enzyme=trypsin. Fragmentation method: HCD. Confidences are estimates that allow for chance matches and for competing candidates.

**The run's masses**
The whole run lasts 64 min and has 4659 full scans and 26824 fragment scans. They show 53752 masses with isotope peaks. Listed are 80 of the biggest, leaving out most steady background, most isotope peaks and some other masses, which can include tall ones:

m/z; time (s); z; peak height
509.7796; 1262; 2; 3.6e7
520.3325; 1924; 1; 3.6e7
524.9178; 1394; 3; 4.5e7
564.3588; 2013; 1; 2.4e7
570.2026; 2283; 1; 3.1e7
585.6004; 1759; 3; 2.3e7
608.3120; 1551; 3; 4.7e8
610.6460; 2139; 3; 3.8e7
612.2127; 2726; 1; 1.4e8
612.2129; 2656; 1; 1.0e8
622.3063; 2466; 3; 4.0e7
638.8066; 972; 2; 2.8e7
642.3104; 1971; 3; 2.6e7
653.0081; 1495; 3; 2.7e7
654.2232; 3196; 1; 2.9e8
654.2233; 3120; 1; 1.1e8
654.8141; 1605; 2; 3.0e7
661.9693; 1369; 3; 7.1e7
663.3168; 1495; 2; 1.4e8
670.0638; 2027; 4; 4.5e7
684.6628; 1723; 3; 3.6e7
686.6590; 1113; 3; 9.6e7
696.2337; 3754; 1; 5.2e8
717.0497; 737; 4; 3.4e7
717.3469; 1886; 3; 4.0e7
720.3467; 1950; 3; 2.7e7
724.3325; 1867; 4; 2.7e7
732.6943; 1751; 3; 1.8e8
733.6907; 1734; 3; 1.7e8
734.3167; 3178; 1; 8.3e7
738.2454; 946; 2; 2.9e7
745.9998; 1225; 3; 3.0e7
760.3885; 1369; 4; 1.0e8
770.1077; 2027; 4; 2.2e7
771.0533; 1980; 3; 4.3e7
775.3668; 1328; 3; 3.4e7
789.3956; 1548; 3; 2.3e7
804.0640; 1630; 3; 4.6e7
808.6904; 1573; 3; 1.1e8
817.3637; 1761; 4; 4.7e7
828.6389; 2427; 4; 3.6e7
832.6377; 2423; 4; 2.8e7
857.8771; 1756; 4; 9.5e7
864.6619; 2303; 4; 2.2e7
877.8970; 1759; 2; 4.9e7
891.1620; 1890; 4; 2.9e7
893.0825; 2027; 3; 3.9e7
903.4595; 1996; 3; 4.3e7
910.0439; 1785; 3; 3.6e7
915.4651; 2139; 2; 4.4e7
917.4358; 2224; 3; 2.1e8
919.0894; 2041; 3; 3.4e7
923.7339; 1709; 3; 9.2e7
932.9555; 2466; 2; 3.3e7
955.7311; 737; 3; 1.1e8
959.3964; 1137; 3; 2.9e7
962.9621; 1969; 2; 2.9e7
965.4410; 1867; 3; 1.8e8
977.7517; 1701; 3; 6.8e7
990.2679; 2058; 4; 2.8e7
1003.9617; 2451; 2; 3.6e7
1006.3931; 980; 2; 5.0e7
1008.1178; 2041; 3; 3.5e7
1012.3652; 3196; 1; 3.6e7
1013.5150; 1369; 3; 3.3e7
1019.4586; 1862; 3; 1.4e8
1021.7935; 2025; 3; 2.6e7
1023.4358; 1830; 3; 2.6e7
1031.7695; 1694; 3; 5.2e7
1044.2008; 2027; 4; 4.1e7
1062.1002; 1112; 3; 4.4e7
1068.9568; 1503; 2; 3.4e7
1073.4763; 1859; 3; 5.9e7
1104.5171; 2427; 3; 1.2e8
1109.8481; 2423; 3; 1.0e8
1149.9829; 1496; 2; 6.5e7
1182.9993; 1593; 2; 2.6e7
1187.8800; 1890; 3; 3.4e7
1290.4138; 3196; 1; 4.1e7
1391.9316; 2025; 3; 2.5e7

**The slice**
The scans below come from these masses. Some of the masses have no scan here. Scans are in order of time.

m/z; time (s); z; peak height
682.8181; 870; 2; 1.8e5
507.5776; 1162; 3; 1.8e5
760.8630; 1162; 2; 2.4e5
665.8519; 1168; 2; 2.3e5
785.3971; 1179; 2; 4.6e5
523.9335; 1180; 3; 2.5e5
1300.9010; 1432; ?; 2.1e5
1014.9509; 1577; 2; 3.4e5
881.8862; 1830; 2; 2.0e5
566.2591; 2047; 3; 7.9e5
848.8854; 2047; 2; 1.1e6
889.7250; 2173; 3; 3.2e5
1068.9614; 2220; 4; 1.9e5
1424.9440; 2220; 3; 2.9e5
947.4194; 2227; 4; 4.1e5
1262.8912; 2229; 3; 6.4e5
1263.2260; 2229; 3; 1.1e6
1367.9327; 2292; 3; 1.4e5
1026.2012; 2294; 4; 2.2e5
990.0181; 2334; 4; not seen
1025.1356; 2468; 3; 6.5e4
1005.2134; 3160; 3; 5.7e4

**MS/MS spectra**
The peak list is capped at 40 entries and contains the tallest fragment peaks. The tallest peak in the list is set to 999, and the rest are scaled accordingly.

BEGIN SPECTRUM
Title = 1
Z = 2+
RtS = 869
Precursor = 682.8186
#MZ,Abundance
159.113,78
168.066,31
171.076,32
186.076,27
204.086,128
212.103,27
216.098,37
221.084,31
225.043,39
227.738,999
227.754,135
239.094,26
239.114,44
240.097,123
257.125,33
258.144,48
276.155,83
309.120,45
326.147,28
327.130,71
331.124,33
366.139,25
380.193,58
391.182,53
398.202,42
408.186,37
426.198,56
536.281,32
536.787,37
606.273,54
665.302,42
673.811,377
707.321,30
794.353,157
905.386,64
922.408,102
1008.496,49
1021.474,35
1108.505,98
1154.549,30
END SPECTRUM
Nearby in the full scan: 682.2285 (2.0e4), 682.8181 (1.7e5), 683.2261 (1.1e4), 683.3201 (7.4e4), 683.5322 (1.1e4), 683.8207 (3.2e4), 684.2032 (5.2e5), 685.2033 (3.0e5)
Putative peptide: QQSVQSTSQDEK
P(correct): 0.99
Fragment annotation: 216.098: int. QS | 239.114: b2-H2O | 240.097: b2-NH3 | 257.125: b2 | 258.144: y2-H2O | 276.155: y2 | 326.147: b3-H2O | 327.130: b3-NH3 | 331.124: int. SQD | 391.182: y3 | 426.198: b4-NH3 | 606.273: y5 | 673.811: precursor-H2O^2+ | 707.321: y6 | 794.353: y7 | 905.386: y8-NH3 | 922.408: y8 | 1021.474: y9 | 1108.505: y10

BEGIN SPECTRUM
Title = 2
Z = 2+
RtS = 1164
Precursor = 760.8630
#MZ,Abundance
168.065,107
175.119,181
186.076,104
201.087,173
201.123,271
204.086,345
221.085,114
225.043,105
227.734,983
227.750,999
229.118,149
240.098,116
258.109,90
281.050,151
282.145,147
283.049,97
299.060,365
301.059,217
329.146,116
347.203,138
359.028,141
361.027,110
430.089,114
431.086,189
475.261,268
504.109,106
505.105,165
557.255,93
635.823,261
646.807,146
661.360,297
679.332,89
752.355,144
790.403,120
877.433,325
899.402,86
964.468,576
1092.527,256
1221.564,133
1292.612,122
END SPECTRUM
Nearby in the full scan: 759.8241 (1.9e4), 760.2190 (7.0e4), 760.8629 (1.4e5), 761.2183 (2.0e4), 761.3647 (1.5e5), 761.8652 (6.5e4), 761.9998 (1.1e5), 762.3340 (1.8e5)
Putative peptide: EVAEQSSESVQTAR
P(correct): 0.99
Fragment annotation: 175.119: y1 | 201.123: a2 | 229.118: b2 | 282.145: b3-H2O | 329.146: int. AEQ | 347.203: y3 | 475.261: y4 | 557.255: b5 | 646.807: y12^2+ | 661.360: y6 | 752.355: precursor-NH3^2+ | 790.403: y7 | 877.433: y8 | 964.468: y9 | 1092.527: y10 | 1221.564: y11 | 1292.612: y12

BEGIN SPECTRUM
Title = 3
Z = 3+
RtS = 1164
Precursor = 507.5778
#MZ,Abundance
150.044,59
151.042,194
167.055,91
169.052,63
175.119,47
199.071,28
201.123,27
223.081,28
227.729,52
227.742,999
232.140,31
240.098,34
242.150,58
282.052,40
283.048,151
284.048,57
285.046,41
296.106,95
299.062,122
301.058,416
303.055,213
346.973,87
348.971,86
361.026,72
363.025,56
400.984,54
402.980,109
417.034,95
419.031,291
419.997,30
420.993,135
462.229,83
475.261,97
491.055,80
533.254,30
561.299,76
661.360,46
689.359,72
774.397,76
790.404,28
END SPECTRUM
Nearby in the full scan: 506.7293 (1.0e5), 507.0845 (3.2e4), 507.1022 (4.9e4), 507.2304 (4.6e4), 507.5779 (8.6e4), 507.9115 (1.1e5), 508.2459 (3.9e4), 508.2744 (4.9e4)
The same neutral mass as scan 2, in a different charge state and at about the same time. Shared peaks include that scan's y1, y4, y6 and y7.
Putative peptide: EVAEQSSESVQTAR
P(correct): 0.90
Fragment annotation: 175.119: y1 | 201.123: a2 | 475.261: y4 | 661.360: y6 | 790.404: y7

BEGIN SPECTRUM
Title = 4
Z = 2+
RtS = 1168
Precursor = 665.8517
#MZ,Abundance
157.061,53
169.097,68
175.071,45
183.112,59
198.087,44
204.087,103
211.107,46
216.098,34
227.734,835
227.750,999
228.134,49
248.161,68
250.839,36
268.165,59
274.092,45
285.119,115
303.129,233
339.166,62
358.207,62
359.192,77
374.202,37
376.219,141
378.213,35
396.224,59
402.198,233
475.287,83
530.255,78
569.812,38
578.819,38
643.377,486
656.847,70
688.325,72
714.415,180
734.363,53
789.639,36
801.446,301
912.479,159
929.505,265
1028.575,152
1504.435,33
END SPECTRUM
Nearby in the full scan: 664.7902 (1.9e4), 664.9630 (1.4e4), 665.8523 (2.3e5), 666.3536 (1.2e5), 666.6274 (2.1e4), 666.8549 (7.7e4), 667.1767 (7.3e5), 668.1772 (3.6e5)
Putative peptide: SSQVQSAPAVQTK
P(correct): 0.99
Fragment annotation: 157.061: b2-H2O | 169.097: int. AP | 175.071: b2 | 198.087: int. SQ-H2O | 216.098: int. SQ | 228.134: int. QV | 248.161: y2 | 268.165: int. PAV | 285.119: b3-H2O | 303.129: b3 | 358.207: y3-H2O | 359.192: y3-NH3 | 374.202: a4 | 376.219: y3 | 396.224: int. PAVQ | 402.198: b4 | 475.287: y4 | 530.255: b5 | 569.812: y11-H2O^2+ | 578.819: y11^2+ | 643.377: y6 | 656.847: precursor-H2O^2+ | 688.325: b7 | 714.415: y7 | 801.446: y8 | 912.479: y9-NH3 | 929.505: y9 | 1028.575: y10

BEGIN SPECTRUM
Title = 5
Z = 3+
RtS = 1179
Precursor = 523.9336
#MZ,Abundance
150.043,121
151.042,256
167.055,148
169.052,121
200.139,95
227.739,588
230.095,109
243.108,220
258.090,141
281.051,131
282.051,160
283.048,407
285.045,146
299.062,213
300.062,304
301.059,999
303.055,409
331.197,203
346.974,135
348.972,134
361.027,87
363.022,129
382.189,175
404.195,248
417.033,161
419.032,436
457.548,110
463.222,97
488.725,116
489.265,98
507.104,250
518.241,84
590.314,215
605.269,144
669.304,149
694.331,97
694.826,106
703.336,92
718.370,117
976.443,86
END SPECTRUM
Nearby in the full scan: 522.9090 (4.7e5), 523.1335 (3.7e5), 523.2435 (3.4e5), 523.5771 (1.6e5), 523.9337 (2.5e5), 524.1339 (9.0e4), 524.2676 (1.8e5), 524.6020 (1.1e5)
Putative peptide: NQTPAPTAAQTSAPSK
P(correct): 0.90
Fragment annotation: 243.108: b2 | 331.197: y3 | 489.265: y5 | 590.314: y6 | 718.370: y7

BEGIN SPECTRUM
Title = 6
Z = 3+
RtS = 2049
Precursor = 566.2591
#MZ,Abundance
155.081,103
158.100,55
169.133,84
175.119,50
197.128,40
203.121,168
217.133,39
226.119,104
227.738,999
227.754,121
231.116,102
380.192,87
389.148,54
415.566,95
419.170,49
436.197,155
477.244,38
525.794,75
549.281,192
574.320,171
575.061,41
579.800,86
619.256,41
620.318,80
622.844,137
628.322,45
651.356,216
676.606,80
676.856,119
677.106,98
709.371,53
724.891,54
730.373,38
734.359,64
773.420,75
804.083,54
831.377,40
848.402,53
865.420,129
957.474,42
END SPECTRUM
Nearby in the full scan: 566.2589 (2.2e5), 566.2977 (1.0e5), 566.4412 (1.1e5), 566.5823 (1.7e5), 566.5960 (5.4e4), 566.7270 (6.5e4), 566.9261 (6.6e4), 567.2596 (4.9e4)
Putative peptide: MVVEC[Carbamidomethyl]VMNNAIC[Carbamidomethyl]TR
P(correct): 0.99
Fragment annotation: 175.119: y1 | 203.121: a2 | 231.116: b2 | 389.148: int. VEC[Carbamidomethyl] | 419.170: y3-NH3 | 436.197: y3 | 549.281: y4 | 619.256: b5 | 620.318: y5 | 734.359: y6 | 831.377: y7-NH3 | 848.402: y7

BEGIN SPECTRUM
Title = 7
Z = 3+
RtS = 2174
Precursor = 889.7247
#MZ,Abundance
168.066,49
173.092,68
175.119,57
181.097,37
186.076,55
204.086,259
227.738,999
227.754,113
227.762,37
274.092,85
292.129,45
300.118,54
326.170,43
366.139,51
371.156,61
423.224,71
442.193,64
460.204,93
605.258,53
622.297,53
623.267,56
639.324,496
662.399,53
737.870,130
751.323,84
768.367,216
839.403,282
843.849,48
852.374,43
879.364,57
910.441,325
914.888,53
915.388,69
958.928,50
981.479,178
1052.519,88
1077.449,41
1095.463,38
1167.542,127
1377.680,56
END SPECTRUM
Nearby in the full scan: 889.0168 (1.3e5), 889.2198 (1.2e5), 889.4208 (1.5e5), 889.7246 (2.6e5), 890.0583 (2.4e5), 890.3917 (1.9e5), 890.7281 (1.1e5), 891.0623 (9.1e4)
Putative peptide: ESTAAYQTSSS[Phospho]PPIDAAAAEPYGFR
P(correct): 0.50
Other possibilities: ESTAAYQTS[Phospho]SSPPIDAAAAEPYGFR 0.25; ESTAAYQTSS[Phospho]SPPIDAAAAEPYGFR 0.20
Fragment annotation under the best match: 173.092: int. TA | 175.119: y1 | 292.129: int. YQ | 300.118: b3-H2O | 326.170: int. PID | 371.156: b4-H2O | 423.224: int. PPID | 442.193: b5-H2O | 460.204: b5 | 605.258: b6-H2O | 622.297: y5-NH3 | 623.267: b6 | 639.324: y5 | 737.870: y14^2+ | 751.323: b7 | 768.367: y6 | 839.403: y7 | 852.374: b8 | 910.441: y8 | 958.928: y18^2+ | 981.479: y9 | 1052.519: y10 | 1095.463: b11-H3PO4 | 1167.542: y11 | 1377.680: y13

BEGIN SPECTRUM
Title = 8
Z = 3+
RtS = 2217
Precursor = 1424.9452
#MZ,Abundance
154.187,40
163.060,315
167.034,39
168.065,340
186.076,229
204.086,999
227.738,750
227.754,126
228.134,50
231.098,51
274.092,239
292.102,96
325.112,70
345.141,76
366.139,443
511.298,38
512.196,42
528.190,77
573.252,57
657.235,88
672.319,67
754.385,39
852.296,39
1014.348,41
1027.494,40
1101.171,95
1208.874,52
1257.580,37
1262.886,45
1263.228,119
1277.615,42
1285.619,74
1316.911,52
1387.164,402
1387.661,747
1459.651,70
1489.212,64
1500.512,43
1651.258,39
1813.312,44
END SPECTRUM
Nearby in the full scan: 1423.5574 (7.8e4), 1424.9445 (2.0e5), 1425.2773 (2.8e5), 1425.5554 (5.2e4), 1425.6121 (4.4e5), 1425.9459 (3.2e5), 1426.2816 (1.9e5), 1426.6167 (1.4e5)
Putative peptide: TENLDVIVNISDTESWDQHVQK, glycosylated (about 1703 Da of glycan, composition uncertain)
P(correct): 0.90
Fragment annotation: 168.065: HexNAc-2H2O | 186.076: HexNAc-H2O | 204.086: HexNAc | 228.134: int. NL | 231.098: b2 | 345.141: b3 | 366.139: HexHexNAc | 511.298: y4 | 528.190: Hex2HexNAc | 573.252: b5 | 672.319: b6 | 754.385: y6 | 1027.494: y8 | 1257.580: y10 | 1285.619: Y0^2+ | 1387.164: Y1^2+ | 1387.661: Y1^2+ 13C | 1459.651: y12

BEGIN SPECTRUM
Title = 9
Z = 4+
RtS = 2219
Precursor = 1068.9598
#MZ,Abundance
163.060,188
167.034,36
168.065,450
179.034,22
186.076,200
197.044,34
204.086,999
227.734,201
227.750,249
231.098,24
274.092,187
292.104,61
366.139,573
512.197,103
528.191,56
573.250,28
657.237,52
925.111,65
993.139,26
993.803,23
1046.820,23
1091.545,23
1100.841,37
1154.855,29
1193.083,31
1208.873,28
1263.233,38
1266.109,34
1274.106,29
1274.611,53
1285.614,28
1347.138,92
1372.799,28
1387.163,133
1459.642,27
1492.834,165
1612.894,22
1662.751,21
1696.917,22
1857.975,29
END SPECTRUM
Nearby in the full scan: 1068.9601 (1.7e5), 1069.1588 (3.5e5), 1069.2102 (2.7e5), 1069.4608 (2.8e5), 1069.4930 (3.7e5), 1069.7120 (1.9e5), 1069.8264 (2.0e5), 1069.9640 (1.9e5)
Putative peptide: not identified

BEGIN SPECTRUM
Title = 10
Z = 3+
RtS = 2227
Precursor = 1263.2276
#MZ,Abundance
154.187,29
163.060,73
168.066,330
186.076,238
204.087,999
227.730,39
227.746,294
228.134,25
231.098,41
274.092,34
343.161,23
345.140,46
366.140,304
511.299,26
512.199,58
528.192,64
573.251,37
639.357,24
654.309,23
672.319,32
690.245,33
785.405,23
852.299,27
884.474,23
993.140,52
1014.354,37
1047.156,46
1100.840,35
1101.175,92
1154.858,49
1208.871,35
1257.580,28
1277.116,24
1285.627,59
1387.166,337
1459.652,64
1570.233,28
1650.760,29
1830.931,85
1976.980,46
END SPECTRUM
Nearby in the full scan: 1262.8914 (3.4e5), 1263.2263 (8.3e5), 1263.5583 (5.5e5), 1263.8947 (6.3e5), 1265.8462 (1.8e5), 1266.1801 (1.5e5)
Putative peptide: TENLDVIVNISDTESWDQHVQK, glycosylated (about 1216 Da of glycan, composition uncertain), taking the precursor as the M+1 isotope peak
P(correct): 0.90
Fragment annotation: 168.066: HexNAc-2H2O | 186.076: HexNAc-H2O | 204.087: HexNAc | 228.134: int. NL | 231.098: b2 | 343.161: int. NLD | 345.140: b3 | 366.140: HexHexNAc | 511.299: y4 | 528.192: Hex2HexNAc | 573.251: b5 | 639.357: y5 | 654.309: b6-H2O | 672.319: b6 | 785.405: b7 | 884.474: b8 | 1100.840: Y4^3+ | 1101.175: Y4^3+ 13C | 1154.858: Y5^3+ | 1257.580: y10 | 1285.627: Y0^2+ | 1387.166: Y1^2+ | 1459.652: y12 | 1650.760: Y4^2+

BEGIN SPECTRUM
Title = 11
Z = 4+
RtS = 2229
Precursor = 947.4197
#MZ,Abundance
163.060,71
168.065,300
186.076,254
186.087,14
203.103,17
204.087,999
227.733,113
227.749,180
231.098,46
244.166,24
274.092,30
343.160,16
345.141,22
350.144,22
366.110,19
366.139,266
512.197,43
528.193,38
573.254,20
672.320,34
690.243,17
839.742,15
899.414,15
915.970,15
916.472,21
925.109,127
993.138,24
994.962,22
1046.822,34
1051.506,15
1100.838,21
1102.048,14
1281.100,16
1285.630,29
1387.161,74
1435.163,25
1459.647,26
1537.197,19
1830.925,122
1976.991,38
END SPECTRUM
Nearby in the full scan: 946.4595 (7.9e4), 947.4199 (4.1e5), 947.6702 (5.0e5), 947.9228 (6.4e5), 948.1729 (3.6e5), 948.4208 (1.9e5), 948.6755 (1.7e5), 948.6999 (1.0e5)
Putative peptide: TENLDVIVNISDTESWDQHVQK, glycosylated (about 1216 Da of glycan, composition uncertain)
P(correct): 0.90
Fragment annotation: 168.065: HexNAc-2H2O | 186.076: HexNAc-H2O | 203.103: a2 | 204.087: HexNAc | 231.098: b2 | 343.160: int. NLD | 345.141: b3 | 366.139: HexHexNAc | 528.193: Hex2HexNAc | 573.254: b5 | 672.320: b6 | 925.109: Y1^3+ | 1046.822: Y3^3+ | 1100.838: Y4^3+ | 1285.630: Y0^2+ | 1387.161: Y1^2+ | 1459.647: y12

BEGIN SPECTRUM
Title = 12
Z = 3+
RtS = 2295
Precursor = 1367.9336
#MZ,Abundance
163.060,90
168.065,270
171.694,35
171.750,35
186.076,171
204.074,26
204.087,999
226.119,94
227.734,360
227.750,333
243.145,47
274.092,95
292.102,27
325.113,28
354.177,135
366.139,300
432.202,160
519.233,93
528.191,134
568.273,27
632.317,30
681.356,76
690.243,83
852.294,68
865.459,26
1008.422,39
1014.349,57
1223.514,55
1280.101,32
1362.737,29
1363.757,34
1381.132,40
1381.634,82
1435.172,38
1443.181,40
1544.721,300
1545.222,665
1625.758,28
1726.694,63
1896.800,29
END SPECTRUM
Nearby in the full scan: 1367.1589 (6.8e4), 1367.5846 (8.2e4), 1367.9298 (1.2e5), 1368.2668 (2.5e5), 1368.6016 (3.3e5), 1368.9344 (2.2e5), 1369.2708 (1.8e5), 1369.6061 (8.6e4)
Putative peptide: VDIPQQPMGIIAVANDTNSC[Carbamidomethyl]ELSPC[Carbamidomethyl]R with an N-glycan of about 1216 Da, composition not settled
P(correct): 0.90
Fragment annotation: 168.065: HexNAc-2H2O | 186.076: HexNAc-H2O | 204.087: HexNAc | 226.119: int. PQ | 354.177: int. PQQ | 366.139: HexHexNAc | 432.202: y3 | 519.233: y4 | 528.191: Hex2HexNAc | 632.317: y5 | 681.356: b6 | 1008.422: y8 | 1223.514: y10 | 1362.737: b13 | 1443.181: Y0^2+ | 1544.721: Y1^2+ | 1545.222: Y1^2+ 13C

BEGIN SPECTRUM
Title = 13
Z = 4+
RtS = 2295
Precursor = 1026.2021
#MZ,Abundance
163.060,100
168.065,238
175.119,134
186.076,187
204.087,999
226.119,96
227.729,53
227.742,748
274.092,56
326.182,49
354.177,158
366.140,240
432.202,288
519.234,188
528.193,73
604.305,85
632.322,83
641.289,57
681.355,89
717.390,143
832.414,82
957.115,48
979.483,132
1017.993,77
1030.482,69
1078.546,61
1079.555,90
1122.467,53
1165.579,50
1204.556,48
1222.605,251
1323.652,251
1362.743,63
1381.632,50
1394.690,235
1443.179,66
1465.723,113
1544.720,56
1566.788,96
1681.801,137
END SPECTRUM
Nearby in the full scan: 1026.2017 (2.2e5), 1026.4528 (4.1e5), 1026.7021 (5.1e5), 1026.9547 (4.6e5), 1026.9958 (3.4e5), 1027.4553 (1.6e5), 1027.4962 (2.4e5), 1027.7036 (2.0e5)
Putative peptide: VDIPQQPMGIIAVANDTNSC[Carbamidomethyl]ELSPC[Carbamidomethyl]R with an N-glycan of about 1216 Da, composition not settled
P(correct): 0.90
Fragment annotation: 168.065: HexNAc-2H2O | 175.119: y1 | 186.076: HexNAc-H2O | 204.087: HexNAc | 226.119: int. PQ | 354.177: int. PQQ | 366.140: HexHexNAc | 432.202: y3 | 519.234: y4 | 528.193: Hex2HexNAc | 632.322: y5 | 681.355: b6 | 1079.555: b10 | 1122.467: y9 | 1362.743: b13 | 1443.179: Y0^2+ | 1544.720: Y1^2+

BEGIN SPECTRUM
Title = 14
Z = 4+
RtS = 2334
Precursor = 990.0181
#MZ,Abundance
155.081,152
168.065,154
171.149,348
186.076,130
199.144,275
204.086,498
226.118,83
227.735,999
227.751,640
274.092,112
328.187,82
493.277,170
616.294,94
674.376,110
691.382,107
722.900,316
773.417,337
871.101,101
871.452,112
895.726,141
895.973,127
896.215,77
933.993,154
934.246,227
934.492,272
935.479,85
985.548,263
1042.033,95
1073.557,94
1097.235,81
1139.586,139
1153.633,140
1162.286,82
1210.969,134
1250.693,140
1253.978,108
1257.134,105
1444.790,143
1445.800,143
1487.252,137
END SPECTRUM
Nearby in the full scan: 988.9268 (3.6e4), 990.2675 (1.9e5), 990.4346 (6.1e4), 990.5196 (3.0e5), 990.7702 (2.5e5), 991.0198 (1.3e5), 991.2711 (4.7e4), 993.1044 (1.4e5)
Putative peptide: VVETIQAQLLSTHDQPSAQHLSEPPPPAPGLSWGAGLK
P(correct): 0.60
Fragment annotation: 171.149: a2 | 199.144: b2 | 226.118: int. APG | 328.187: b3 | 493.277: y10^2+ | 674.376: y14^2+ | 722.900: y15^2+ | 935.479: b26^3+ | 985.548: y10 | 1153.633: y12 | 1250.693: y13 | 1257.134: b23^2+ | 1444.790: y15 | 1445.800: y15 13C

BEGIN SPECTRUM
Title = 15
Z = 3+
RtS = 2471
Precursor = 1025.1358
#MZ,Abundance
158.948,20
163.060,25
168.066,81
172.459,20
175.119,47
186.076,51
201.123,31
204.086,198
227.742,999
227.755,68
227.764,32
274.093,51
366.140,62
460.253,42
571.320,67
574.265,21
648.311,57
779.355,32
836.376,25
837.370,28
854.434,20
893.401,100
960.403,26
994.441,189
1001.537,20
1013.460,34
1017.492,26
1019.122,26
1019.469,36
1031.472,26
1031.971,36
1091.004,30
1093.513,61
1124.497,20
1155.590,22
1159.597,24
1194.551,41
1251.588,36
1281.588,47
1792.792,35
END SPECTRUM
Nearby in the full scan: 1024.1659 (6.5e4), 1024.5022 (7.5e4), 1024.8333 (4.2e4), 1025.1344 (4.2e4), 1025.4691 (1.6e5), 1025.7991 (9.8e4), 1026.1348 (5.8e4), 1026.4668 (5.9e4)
Putative peptide: IGASNMGPVGTGISGSMSGMSTVTGGMGMGLDR
P(correct): 0.90
Fragment annotation: 175.119: y1 | 460.253: y4 | 574.265: b6 | 648.311: y6 | 779.355: y7 | 836.376: y8 | 893.401: y9 | 994.441: y10 | 1019.122: precursor-H2O^3+ | 1019.469: precursor-NH3^3+ | 1093.513: y11 | 1155.590: b13 | 1194.551: y12 | 1281.588: y13 | 1792.792: b20

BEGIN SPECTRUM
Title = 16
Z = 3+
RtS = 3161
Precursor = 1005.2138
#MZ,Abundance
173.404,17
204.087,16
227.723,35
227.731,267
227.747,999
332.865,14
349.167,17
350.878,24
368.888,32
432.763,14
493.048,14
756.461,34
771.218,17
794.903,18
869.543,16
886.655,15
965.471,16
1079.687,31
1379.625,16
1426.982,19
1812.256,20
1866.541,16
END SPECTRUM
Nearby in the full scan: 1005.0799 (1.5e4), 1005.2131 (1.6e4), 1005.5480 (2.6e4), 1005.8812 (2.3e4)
Putative peptide: EQYEQILAFVQGTVAEGAPIIPISAQLK
P(correct): 0.60
Fragment annotation: 756.461: y7 | 869.543: y8 | 1079.687: y10

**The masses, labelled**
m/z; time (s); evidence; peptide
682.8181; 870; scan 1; QQSVQSTSQDEK
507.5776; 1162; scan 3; EVAEQSSESVQTAR
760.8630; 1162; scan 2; EVAEQSSESVQTAR
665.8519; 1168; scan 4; SSQVQSAPAVQTK
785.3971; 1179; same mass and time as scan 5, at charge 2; NQTPAPTAAQTSAPSK
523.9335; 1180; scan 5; NQTPAPTAAQTSAPSK
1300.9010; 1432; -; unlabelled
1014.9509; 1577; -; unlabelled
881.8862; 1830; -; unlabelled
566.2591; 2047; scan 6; MVVEC[Carbamidomethyl]VMNNAIC[Carbamidomethyl]TR
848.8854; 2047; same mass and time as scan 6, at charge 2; MVVEC[Carbamidomethyl]VMNNAIC[Carbamidomethyl]TR
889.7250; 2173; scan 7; ESTAAYQTSSS[Phospho]PPIDAAAAEPYGFR (site uncertain)
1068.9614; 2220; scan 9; unlabelled
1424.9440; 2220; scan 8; TENLDVIVNISDTESWDQHVQK carrying about 1703 Da of N-glycan of unsettled composition
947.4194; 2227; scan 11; TENLDVIVNISDTESWDQHVQK with an N-glycan of about 1216 Da, composition not settled
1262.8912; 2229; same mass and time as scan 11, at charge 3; TENLDVIVNISDTESWDQHVQK carrying about 1216 Da of N-glycan of unsettled composition
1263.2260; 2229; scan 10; TENLDVIVNISDTESWDQHVQK, glycosylated (about 1216 Da of glycan, composition uncertain), taking the precursor as the M+1 isotope peak
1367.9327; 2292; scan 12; VDIPQQPMGIIAVANDTNSC[Carbamidomethyl]ELSPC[Carbamidomethyl]R, glycosylated (about 1216 Da of glycan, composition uncertain)
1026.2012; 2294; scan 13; VDIPQQPMGIIAVANDTNSC[Carbamidomethyl]ELSPC[Carbamidomethyl]R, glycosylated (about 1216 Da of glycan, composition uncertain)
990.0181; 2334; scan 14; VVETIQAQLLSTHDQPSAQHLSEPPPPAPGLSWGAGLK (uncertain)
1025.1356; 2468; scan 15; IGASNMGPVGTGISGSMSGMSTVTGGMGMGLDR
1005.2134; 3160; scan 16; EQYEQILAFVQGTVAEGAPIIPISAQLK (uncertain)